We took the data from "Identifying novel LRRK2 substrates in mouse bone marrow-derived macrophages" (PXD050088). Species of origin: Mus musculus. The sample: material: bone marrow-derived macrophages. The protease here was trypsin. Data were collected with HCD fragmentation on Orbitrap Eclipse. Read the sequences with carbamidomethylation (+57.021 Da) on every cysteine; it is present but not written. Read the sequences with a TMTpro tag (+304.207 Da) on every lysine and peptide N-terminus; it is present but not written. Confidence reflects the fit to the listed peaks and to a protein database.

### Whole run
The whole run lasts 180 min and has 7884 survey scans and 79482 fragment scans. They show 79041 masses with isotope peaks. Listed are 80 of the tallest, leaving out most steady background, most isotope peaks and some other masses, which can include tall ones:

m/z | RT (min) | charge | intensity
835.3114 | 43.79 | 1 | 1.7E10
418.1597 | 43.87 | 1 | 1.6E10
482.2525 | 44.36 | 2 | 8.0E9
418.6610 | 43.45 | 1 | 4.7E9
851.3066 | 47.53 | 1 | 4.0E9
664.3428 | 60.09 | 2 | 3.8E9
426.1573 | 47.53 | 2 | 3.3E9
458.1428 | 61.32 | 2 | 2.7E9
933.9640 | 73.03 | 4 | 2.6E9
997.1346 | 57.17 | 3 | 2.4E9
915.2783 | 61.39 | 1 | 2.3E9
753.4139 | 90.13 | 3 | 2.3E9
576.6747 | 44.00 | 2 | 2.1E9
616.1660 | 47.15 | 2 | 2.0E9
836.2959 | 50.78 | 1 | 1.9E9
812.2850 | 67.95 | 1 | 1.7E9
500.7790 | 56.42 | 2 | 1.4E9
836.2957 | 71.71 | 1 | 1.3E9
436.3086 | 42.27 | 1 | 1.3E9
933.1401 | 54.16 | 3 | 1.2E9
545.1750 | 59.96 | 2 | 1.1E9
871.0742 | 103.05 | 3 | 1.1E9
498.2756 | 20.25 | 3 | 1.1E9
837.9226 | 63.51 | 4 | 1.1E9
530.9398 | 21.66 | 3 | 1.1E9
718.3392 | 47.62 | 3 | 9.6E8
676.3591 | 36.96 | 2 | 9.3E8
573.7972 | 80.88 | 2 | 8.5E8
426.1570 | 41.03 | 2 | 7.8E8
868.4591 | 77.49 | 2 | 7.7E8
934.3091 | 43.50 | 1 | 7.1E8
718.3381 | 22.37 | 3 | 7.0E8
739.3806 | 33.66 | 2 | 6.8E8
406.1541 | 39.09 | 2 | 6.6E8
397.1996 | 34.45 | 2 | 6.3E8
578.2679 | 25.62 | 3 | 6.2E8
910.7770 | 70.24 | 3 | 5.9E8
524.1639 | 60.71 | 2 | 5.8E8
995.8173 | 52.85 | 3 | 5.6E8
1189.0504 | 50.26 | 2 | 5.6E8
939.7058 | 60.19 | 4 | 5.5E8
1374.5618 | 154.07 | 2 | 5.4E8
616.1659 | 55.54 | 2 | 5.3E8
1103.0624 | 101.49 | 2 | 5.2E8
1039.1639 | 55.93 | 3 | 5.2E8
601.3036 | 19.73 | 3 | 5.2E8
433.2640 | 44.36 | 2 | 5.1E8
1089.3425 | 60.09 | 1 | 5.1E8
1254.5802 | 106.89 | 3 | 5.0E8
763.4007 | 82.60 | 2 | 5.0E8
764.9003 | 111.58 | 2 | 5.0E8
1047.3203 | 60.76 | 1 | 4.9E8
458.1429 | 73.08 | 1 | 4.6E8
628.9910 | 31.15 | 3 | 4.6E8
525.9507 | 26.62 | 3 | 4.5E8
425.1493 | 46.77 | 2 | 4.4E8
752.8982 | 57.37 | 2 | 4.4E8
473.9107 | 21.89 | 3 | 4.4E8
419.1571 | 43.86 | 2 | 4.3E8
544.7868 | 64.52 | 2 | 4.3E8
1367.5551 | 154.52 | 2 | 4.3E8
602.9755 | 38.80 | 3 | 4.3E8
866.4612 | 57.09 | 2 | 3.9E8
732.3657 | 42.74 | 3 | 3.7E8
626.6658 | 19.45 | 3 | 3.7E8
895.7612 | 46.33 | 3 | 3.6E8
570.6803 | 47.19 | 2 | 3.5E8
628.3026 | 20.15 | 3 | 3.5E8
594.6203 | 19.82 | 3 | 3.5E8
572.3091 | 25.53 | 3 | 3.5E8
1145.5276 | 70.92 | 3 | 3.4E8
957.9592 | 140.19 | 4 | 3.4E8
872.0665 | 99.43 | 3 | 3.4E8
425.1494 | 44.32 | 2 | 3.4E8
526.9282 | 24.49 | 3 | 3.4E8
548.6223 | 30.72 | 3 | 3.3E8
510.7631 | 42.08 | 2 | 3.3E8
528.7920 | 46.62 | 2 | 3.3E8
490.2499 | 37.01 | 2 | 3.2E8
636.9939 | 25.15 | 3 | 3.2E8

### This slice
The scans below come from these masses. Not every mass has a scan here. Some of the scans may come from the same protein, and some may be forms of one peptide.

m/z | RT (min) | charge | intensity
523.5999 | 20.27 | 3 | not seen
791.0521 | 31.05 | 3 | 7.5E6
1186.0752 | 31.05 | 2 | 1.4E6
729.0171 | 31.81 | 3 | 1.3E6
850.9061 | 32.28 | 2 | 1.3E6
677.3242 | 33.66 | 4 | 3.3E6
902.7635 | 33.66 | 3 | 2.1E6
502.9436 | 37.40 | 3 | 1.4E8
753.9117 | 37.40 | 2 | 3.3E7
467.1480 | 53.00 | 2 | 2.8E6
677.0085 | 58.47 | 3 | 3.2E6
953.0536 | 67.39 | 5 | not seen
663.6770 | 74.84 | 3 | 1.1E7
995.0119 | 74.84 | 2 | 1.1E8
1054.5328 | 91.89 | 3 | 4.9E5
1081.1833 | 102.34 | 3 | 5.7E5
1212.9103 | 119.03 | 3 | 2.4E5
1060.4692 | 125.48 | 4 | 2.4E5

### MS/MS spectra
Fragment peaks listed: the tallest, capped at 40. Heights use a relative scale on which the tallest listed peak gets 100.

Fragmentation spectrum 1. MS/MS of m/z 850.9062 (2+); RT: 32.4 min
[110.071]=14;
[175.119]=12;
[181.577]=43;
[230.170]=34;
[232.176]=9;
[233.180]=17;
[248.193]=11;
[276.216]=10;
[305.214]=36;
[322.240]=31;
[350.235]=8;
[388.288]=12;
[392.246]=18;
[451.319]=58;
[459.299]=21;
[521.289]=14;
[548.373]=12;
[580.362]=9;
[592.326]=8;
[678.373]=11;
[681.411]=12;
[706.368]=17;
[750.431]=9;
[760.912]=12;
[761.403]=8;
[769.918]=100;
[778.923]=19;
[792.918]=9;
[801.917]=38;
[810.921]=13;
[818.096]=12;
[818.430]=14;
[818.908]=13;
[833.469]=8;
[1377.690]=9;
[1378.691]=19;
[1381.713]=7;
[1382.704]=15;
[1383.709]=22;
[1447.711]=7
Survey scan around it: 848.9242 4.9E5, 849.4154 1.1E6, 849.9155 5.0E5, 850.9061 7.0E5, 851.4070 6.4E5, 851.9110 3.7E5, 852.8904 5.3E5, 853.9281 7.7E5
First choice: SEANM(ox)S(ph)TEK
Confidence: 0.98
Other contenders: nothing close
Protein: SAFB-like transcription modulator (Sltm, Q8CH25)
Peak labels: y1 451.319, precursor-H3PO4^2 801.917, whole tag 305.214, b1 392.246, b4 706.368, b2 521.289, precursor-CH4SO^2 818.908, y3 681.411, a4 678.373, y2 580.362, y4-H3PO4 750.431, b3 592.326

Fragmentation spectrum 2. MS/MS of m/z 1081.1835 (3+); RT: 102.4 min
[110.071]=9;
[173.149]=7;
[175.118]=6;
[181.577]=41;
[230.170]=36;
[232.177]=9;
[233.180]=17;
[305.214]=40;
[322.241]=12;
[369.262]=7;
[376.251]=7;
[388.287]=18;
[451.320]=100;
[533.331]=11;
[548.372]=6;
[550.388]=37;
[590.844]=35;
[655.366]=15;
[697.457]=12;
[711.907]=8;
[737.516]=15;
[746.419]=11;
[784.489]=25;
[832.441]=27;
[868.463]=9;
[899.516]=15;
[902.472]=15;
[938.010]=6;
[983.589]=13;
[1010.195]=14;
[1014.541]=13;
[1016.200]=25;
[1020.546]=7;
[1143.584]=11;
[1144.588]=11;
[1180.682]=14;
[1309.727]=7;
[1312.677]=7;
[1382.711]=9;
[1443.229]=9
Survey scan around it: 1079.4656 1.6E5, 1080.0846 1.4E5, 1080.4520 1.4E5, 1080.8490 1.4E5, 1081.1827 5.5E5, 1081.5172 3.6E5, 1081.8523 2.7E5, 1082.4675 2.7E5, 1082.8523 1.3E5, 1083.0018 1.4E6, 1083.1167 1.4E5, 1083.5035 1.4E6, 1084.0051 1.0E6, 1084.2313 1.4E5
First choice: KQEADELS(ph)GDAS(ph)VEDDSFVK
Confidence: 0.99
Other contenders: nothing close
Protein: SAFB-like transcription modulator (Sltm, Q8CH25)
Peak labels: y1 451.320, whole tag 305.214, y2 550.388, b5^2 590.844, b10-H3PO4^2 832.441, y4 784.489, b6^2 655.366, y5 899.516, b1 737.516, b5 1180.682, y6 1014.541, y3 697.457, b8-H3PO4^2 746.419, b4^2 533.331, y7 13C 1144.588, y7 1143.584, y10-H3PO4 1382.711, b7^2 711.907, b1^2 369.262, b6 1309.727

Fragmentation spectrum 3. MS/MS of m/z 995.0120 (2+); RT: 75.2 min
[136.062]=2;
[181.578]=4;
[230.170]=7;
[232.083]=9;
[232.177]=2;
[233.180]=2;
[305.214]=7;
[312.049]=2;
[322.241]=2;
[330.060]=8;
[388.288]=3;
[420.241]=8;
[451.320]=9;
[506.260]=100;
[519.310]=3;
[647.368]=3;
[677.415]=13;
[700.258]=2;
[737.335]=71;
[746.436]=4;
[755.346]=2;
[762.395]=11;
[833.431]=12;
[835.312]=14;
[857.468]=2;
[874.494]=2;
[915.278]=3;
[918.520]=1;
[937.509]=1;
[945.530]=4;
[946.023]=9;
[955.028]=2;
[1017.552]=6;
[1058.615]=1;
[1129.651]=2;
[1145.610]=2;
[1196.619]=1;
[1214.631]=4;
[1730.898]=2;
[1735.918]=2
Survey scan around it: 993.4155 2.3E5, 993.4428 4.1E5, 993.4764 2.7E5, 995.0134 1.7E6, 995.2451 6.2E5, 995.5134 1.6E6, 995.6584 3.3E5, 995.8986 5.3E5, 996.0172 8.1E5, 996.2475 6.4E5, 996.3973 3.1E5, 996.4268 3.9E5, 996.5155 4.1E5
First choice: DVQDAIAQS(ph)PEK
Confidence: 0.99
Other contenders: nothing close
Protein: SAFB-like transcription modulator (Sltm, Q8CH25)
Peak labels: y3 677.415, b5 833.431, b4 762.395, precursor-H3PO4^2 946.023, y1 451.320, b1 420.241, whole tag 305.214, b7 1017.552, b9-H3PO4 1214.631, y6-H3PO4 945.530, y4-H3PO4 746.436, b2 519.310, b3 647.368, b8 1145.610, y5-H3PO4 874.494, y8-H3PO4 1129.651, y7-H3PO4 1058.615

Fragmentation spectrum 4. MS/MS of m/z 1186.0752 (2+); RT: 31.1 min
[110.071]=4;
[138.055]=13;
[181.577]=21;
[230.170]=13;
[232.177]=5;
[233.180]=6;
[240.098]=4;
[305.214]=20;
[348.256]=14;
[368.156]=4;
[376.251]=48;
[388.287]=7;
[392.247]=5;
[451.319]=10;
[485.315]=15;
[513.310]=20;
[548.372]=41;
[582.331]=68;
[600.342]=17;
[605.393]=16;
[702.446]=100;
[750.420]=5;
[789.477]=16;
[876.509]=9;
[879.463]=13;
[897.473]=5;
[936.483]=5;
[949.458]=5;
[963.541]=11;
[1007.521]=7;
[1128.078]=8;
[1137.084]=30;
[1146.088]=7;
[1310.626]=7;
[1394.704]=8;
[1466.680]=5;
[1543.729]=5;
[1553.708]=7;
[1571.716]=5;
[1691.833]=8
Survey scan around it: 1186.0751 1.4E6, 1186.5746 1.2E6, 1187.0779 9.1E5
First choice: AHS(ph)PAEGASSESSSPGPK
Confidence: 0.99
Other contenders: nothing close
Protein: Folliculin (Flcn, Q8QZS3)
Peak labels: y4 702.446, b3-H3PO4 582.331, b1 376.251, y2 548.372, precursor-H3PO4^2 1137.084, b2 513.310, whole tag 305.214, y3 605.393, y5 789.477, a2 485.315, a1 348.256, b6-H3PO4 879.463, y7 963.541, y1 451.319, y6 876.509, y15 1691.833, y12 1394.704, b8-H3PO4 1007.521, b11-H3PO4 1310.626, y17-H3PO4^2 949.458, b5-H3PO4 750.420, b14-H3PO4 1571.716, b7-H3PO4 936.483, imm. H 110.071

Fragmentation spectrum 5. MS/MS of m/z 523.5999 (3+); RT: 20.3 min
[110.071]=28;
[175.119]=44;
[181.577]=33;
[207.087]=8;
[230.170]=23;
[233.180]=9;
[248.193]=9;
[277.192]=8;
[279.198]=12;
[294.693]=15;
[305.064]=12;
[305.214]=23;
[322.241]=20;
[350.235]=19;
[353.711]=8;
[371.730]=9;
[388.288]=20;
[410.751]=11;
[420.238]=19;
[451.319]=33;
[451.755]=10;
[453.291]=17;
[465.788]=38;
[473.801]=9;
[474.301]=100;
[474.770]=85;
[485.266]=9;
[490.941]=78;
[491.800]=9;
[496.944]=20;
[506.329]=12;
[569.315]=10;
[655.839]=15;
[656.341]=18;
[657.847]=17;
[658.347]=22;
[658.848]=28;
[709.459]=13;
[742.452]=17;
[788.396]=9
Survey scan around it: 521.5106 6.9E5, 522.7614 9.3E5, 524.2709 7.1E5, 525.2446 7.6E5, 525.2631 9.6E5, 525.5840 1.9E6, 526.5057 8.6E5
First choice: S(ph)GREVSGHTVR
Confidence: 0.80
Other contenders: SGREVS(ph)GHTVR - 0.05
Protein: SAFB-like transcription modulator (Sltm, Q8CH25)
Peak labels (top candidate): precursor-H3PO4^3 490.941, y1 175.119, imm. H 110.071, whole tag 305.214, y6 656.341, b6-H3PO4^2 451.755, y5 569.315

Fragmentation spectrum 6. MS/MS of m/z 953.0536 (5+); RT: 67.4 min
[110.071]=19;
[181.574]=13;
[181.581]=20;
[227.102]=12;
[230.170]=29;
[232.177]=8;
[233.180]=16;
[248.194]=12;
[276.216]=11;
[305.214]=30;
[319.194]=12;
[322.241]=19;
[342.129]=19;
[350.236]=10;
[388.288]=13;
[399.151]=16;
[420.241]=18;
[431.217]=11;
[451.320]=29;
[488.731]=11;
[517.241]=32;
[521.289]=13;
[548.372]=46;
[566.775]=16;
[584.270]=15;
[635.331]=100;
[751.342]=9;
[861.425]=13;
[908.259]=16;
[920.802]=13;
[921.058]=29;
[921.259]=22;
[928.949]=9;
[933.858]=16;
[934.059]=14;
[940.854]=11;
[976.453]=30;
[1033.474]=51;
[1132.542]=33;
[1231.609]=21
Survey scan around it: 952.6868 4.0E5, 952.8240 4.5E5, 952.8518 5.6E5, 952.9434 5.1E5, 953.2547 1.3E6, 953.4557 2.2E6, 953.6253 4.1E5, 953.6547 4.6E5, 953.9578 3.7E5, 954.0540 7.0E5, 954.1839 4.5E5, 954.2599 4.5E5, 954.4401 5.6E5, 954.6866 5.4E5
First choice: DTNPEDGVVIS(ph)EHGEDEM(ox)DM(ox)ESEKEEEKPK
Confidence: 0.45
Other contenders: DTNPEDGVVISEHGEDEM(ox)DM(ox)ES(ph)EKEEEKPK - 0.45
Protein: PAX3- and PAX7-binding protein 1 (Paxbp1, P58501)
Peak labels (top candidate): b3 635.331, b7 1033.474, y2 548.372, b8 1132.542, b6 976.453, whole tag 305.214, y1 451.320, b9 1231.609, imm. H 110.071, internal-PED 342.129, b1 420.241, internal-PEDG 399.151, b2 521.289, b5 861.425, internal-PE 227.102

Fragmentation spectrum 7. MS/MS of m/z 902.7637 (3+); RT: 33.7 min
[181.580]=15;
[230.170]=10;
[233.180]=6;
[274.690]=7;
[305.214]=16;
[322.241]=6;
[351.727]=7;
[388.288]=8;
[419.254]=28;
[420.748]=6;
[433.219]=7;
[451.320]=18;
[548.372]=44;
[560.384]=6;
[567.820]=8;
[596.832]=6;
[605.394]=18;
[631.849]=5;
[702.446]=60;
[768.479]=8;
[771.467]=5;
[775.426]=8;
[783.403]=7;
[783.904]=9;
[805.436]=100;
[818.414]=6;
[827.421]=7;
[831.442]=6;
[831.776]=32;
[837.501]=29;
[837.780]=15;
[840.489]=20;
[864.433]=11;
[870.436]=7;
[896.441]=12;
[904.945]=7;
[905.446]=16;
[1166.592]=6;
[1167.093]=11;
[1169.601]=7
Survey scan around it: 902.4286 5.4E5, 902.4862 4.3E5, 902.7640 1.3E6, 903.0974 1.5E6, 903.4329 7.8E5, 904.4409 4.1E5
Compared with scan 4, this peptide measures about 335.13 Da heavier. The peaks in common include that scan's y1, y2, y3 and y4.
First choice: VRAHS(ph)PAEGASSESSS(ph)PGPK
Confidence: 0.98
Other contenders: nothing close
Protein: Folliculin (Flcn, Q8QZS3)
Peak labels: y4 702.446, y2 548.372, b5-H3PO4 837.501, b5-H3PO4^2 419.254, y1 451.320, y3 605.394, whole tag 305.214, b13-H3PO4^2 13C 783.904, b8-H3PO4^2 567.820, b4 768.479, y2^2 274.690, y4^2 351.727, b15-H3PO4^2 870.436, b13-H3PO4^2 783.403, b2 560.384, y5-H3PO4 771.467, b10-H3PO4^2 631.849

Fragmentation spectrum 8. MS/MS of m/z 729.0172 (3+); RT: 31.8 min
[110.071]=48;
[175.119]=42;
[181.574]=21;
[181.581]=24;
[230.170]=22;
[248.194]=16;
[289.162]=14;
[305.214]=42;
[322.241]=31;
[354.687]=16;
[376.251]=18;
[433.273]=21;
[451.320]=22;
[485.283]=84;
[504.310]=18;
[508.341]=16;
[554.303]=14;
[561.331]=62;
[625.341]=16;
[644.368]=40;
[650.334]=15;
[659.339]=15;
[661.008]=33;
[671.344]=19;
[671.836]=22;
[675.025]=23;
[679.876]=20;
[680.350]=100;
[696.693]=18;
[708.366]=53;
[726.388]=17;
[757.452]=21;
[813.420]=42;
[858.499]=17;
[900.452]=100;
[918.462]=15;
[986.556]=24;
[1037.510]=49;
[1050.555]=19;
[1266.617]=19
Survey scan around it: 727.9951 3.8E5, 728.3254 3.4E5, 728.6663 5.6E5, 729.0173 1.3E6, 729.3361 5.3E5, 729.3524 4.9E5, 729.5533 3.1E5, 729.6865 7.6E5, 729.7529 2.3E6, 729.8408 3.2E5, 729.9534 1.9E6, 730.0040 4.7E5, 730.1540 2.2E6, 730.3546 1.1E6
First choice: AGAGM(ox)ITQHSSTAS(ph)PVNR
Confidence: 0.99
Other contenders: nothing close
Protein: SAFB-like transcription modulator (Sltm, Q8CH25)
Peak labels: y9-H3PO4 900.452, y4 485.283, b4 561.331, b5 708.366, y10-H3PO4 1037.510, imm. H 110.071, y8-H3PO4 813.420, y1 175.119, whole tag 305.214, b5-CH4SO 644.368, b8-CH4SO 986.556, b6-CH4SO 757.452, b2 433.273, y12-H3PO4 1266.617, b8 1050.555, b3 504.310, b1 376.251, y7-H3PO4 726.388, b7-CH4SO 858.499, y6-H3PO4 625.341, y2 289.162, y5-H3PO4 554.303

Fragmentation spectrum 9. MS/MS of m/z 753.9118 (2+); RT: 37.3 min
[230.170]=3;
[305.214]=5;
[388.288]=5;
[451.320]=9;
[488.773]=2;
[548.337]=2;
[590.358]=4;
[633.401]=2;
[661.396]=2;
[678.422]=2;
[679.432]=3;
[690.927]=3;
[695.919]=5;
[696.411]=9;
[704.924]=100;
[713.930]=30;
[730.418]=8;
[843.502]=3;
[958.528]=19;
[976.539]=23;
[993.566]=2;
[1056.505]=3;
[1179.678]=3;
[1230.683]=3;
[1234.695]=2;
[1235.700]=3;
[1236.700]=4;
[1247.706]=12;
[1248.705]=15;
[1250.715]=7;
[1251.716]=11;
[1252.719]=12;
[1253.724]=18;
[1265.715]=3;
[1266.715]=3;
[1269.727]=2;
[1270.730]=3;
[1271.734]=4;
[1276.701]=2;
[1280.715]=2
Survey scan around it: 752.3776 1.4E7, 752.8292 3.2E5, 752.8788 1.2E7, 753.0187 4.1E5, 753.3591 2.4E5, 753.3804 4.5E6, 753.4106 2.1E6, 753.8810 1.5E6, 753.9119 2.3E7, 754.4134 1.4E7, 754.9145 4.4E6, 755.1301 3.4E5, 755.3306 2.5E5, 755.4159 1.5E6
First choice: ERAS(ph)LDK
Confidence: 0.99
Other contenders: nothing close
Protein: SAFB-like transcription modulator (Sltm, Q8CH25)
Peak labels: precursor-H3PO4^2 704.924, b6-H3PO4 958.528, y1 451.320, b4-H3PO4 730.418, whole tag 305.214, b2 590.358, y3 679.432, b5-H3PO4 843.502, b6 1056.505, a3 633.401, b3 661.396, y2-H2O 548.337

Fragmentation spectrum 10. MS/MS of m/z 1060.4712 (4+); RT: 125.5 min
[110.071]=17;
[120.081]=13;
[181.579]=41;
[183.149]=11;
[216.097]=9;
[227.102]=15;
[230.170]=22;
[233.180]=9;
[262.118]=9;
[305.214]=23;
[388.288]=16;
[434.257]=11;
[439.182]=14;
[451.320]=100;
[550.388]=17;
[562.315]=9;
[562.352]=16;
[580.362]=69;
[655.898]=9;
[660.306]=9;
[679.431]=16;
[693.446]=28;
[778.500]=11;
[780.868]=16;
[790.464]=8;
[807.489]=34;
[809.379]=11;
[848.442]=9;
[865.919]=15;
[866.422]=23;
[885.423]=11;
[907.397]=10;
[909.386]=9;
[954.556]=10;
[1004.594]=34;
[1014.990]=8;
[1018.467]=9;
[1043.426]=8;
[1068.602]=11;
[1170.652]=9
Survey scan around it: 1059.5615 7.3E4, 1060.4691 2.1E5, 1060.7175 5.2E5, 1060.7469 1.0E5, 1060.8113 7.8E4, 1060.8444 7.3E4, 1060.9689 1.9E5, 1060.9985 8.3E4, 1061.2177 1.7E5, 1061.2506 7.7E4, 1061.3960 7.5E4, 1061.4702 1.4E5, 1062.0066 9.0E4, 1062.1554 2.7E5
First choice: EQTGQM(ox)ADHLEGLSS(ph)DDEETS(ph)TDITNFNLEK
Confidence: 0.10
Other contenders: EQTGQM(ox)ADHLEGLS(ph)SDDEETS(ph)TDITNFNLEK - 0.10; EQTGQM(ox)ADHLEGLS(ph)S(ph)DDEETSTDITNFNLEK - 0.10; EQTGQM(ox)ADHLEGLSSDDEET(ph)S(ph)TDITNFNLEK - 0.05; something unlisted - 0.65
Protein: PAX3- and PAX7-binding protein 1 (Paxbp1, P58501), if the peptide is right
Peak labels (top candidate): y1 451.320, y2 580.362, y4 807.489, y3 693.446, b13^2 13C 866.422, whole tag 305.214, imm. H 110.071, y2-H2O 562.352, b11^2 780.868, b13^2 865.919, imm. F 120.081, b1 434.257, y6 1068.602, b12^2 809.379, y5 954.556, internal-NF 262.118, b5 848.442, internal-TN 216.097, b2 562.315, y4-NH3 790.464

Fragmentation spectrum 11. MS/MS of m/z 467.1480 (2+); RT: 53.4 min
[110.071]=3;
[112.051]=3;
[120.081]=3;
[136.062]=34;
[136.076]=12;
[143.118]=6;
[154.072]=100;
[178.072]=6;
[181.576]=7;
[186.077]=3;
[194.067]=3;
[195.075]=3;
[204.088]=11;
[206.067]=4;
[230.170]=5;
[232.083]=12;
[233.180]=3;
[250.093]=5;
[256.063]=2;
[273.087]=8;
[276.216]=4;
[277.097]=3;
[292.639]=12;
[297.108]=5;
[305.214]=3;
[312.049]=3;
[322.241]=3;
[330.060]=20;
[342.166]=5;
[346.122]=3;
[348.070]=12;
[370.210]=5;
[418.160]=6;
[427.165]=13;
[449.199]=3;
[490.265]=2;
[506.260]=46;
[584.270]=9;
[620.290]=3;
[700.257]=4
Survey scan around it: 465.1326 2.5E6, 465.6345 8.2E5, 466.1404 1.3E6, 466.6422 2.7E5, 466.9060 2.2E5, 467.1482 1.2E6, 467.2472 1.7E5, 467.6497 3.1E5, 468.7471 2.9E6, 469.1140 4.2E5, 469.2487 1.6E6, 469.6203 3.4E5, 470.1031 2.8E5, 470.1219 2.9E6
First choice: unidentified

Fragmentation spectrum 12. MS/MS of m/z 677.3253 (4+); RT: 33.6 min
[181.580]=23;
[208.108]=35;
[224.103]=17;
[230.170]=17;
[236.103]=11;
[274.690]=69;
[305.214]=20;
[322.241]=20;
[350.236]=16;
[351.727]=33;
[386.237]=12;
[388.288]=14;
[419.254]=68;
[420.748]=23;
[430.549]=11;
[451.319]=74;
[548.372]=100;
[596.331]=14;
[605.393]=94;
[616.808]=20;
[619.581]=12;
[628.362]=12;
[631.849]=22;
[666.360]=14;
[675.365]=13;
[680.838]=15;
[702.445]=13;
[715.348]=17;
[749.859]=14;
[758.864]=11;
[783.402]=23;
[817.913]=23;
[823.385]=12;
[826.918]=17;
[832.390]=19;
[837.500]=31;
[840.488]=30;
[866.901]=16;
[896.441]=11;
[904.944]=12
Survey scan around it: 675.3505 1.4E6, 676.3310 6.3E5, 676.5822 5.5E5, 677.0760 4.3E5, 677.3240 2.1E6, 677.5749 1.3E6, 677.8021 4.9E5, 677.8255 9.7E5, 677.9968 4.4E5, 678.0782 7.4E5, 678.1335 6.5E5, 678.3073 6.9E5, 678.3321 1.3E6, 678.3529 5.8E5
Same neutral mass as scan 7, at another charge and at about the same time. The peaks in common include scan 7's y1, y2, y2^2, y3, y4 and y4^2.
First choice: VRAHS(ph)PAEGASSESSS(ph)PGPK
Confidence: 0.65
Other contenders: VRAHS(ph)PAEGASS(ph)ESSSPGPK - 0.15; VRAHS(ph)PAEGAS(ph)SESSSPGPK - 0.15
Protein: Folliculin (Flcn, Q8QZS3)
Peak labels (top candidate): y2 548.372, y3 605.393, y1 451.319, y2^2 274.690, b5-H3PO4^2 419.254, y4^2 351.727, b5-H3PO4 837.500, b13-H3PO4^2 783.402, b10-H3PO4^2 631.849, b8^2 616.808, whole tag 305.214, b13^2 832.390, b14-H3PO4^2 826.918, b11-H2O^2 715.348, b14-H2O^2 866.901, b10^2 680.838, b9-H3PO4^2 596.331, y4 702.445, b11-H3PO4^2 675.365, y5-H3PO4^2 386.237, b13-H2O^2 823.385, b12-H2O^2 758.864, b9^3 430.549

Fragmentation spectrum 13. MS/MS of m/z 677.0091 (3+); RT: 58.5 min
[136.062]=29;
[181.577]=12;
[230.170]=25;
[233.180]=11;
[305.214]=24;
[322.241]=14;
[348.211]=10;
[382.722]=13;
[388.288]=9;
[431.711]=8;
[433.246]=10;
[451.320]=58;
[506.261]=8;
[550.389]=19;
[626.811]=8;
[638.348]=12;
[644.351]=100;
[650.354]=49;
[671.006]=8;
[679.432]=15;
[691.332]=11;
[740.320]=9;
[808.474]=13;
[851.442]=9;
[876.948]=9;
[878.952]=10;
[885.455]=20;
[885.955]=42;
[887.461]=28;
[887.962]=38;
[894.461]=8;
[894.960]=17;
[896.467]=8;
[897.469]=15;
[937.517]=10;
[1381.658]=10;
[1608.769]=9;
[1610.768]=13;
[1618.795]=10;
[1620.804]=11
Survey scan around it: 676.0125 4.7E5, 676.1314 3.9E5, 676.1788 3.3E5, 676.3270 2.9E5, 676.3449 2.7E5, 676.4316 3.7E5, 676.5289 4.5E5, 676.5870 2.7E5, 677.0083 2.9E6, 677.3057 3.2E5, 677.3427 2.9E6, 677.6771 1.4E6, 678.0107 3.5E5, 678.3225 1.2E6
First choice: FSRS(ph)TEEEEVK
Confidence: 0.90
Other contenders: FS(ph)RSTEEEEVK - 0.05
Protein: MKIAA0218 protein (Tatdn2, Q571H2)
Peak labels (top candidate): precursor-H3PO4^3 644.351, y1 451.320, whole tag 305.214, y2 550.389, y3 679.432, b4-H3PO4^2 382.722, y4 808.474, b9-H3PO4^2 691.332, b5-H3PO4^2 433.246, b9-H3PO4 1381.658, b3^2 348.211, y5 937.517, b9^2 740.320, b4^2 431.711, b8-H3PO4^2 626.811, precursor-H2O^3 671.006

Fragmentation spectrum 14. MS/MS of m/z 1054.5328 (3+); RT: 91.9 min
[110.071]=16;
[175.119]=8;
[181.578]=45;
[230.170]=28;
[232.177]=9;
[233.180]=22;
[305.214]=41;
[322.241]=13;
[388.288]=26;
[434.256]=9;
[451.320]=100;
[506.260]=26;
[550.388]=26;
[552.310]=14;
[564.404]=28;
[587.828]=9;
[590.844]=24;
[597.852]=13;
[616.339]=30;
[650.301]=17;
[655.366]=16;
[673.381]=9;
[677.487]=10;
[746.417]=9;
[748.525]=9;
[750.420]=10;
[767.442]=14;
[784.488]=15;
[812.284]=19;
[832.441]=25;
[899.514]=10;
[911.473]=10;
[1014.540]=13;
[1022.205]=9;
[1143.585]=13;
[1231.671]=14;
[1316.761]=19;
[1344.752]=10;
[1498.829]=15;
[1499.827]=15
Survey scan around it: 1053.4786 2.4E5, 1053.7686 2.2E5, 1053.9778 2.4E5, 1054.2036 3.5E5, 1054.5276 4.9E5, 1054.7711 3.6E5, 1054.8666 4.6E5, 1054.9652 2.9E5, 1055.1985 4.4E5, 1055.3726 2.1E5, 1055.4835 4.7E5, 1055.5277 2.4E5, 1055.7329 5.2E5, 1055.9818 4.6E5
Against scan 2, the neutral mass is about 79.95 Da lighter. Shared peaks include that scan's b5^2, b6^2, y1, y2, y4, y5, y6 and y7.
First choice: KQEADELS(ph)GDASVEDDSFVK
Confidence: 0.99
Other contenders: nothing close
Protein: SAFB-like transcription modulator (Sltm, Q8CH25)
Peak labels: y1 451.320, whole tag 305.214, y2 550.388, b10-H3PO4^2 832.441, b5^2 590.844, b6^2 655.366, y4 784.488, y7 1143.585, y6 1014.540, b12-H3PO4^2 911.473, y5 899.514, b8-H3PO4^2 746.417

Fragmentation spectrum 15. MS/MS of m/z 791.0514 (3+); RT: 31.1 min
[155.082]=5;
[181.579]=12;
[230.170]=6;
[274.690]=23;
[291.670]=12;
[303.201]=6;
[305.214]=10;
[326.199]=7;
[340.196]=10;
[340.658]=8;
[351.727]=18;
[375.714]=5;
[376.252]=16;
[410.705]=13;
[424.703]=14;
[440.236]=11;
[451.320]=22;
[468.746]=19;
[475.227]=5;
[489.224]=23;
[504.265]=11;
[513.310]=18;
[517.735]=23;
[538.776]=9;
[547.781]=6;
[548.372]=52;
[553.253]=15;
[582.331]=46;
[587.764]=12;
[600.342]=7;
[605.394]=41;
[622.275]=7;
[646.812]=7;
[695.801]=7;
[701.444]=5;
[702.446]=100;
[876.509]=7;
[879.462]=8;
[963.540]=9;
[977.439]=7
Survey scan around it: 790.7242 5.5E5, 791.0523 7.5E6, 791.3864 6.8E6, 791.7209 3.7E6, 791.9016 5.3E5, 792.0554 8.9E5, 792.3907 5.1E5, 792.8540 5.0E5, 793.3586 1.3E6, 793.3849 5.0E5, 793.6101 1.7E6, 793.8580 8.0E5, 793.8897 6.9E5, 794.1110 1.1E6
Same neutral mass as scan 4, at another charge and at about the same time. Shared peaks include scan 4's b1, b2, y1, y2, y3, y4, y6 and y7.
First choice: AHS(ph)PAEGASSESSSPGPK
Confidence: 0.99
Other contenders: nothing close
Protein: Folliculin (Flcn, Q8QZS3)
Peak labels: y4 702.446, y2 548.372, b3-H3PO4 582.331, y3 605.394, b7^2 517.735, y2^2 274.690, b6^2 489.224, y1 451.320, b7-H3PO4^2 468.746, b2 513.310, y4^2 351.727, b1 376.252, b8^2 553.253, b5^2 424.703, b9-H2O^2 587.764, b3-H3PO4^2 291.670, b6-H3PO4^2 440.236, b8-H3PO4^2 504.265, b4-H3PO4^2 340.196, whole tag 305.214, y7 963.540, b3^2 340.658, b6-H3PO4 879.462, b6 977.439, y6 876.509, b11-H2O^2 695.801, y3^2 303.201, b9-H3PO4^2 547.781, internal-PG 155.082, b5-H3PO4^2 375.714

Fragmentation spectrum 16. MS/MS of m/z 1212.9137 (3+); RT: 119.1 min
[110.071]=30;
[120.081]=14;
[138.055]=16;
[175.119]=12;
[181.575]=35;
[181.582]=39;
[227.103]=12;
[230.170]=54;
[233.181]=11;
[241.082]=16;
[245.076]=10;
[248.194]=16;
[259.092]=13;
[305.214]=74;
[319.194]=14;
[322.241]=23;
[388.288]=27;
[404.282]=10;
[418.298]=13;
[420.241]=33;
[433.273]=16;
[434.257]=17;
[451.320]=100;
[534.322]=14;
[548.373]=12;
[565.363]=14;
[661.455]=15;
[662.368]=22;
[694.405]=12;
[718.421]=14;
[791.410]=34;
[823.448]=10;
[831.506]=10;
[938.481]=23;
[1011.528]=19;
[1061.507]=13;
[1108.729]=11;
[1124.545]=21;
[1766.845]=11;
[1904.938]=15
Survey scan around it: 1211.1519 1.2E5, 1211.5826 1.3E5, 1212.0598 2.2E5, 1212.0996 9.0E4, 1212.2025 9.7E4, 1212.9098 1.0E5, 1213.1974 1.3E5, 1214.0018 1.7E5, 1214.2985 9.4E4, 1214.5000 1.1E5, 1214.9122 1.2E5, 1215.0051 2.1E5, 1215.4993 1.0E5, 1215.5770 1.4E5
First choice: DLEEFGENEEEIVHS(ph)QELLSTEENK isolated at M+1
Confidence: 0.80
Other contenders: something unlisted - 0.20
Protein: SAFB-like transcription modulator (Sltm, Q8CH25), if the peptide is right
Peak labels: y1 451.320, whole tag 305.214, b4 791.410, b1 420.241, imm. H 110.071, b5 938.481, b3 662.368, b7 1124.545, y6 1011.528, imm. F 120.081, y2 565.363, y3 694.405, y4 823.448

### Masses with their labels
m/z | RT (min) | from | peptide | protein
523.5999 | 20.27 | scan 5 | S(ph)GREVSGHTVR (site uncertain) | Sltm
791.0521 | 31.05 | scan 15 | AHS(ph)PAEGASSESSSPGPK | Flcn
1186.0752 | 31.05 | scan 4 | AHS(ph)PAEGASSESSSPGPK | Flcn
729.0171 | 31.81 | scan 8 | AGAGM(ox)ITQHSSTAS(ph)PVNR | Sltm
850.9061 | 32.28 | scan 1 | SEANM(ox)S(ph)TEK | Sltm
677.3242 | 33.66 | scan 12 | VRAHS(ph)PAEGASSESSS(ph)PGPK (site uncertain) | Flcn
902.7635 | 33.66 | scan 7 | VRAHS(ph)PAEGASSESSS(ph)PGPK | Flcn
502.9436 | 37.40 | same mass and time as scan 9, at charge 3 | ERAS(ph)LDK | Sltm
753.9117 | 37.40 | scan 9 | ERAS(ph)LDK | Sltm
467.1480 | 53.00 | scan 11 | no label | -
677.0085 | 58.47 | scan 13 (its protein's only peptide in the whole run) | FSRS(ph)TEEEEVK (site uncertain) | Tatdn2 (rests on one peptide)
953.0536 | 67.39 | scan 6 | DTNPEDGVVIS(ph)EHGEDEM(ox)DM(ox)ESEKEEEKPK (site uncertain) | Paxbp1
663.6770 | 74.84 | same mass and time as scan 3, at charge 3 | DVQDAIAQS(ph)PEK | Sltm
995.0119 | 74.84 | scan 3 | DVQDAIAQS(ph)PEK | Sltm
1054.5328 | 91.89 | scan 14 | KQEADELS(ph)GDASVEDDSFVK | Sltm
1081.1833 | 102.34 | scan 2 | KQEADELS(ph)GDAS(ph)VEDDSFVK | Sltm
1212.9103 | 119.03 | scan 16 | DLEEFGENEEEIVHS(ph)QELLSTEENK isolated at M+1 (uncertain) | Sltm, if the peptide is right
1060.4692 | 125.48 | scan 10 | EQTGQM(ox)ADHLEGLSS(ph)DDEETS(ph)TDITNFNLEK (only a guess) | Paxbp1, if the peptide is right

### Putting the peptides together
- Scans 1, 2, 3, 5, 8, 9 and 14: 6 peptides of SAFB-like transcription modulator (Sltm, Q8CH25). These scans cover residues 86-105, 281-292, 586-592, 882-890, 901-911 and 986-1003 of its 1031 residues. Scan 16 may belong here too.
- Scans 4, 7, 12 and 15: 2 peptides of Folliculin (Flcn, Q8QZS3). These scans cover residues 58-77 of its 579 residues.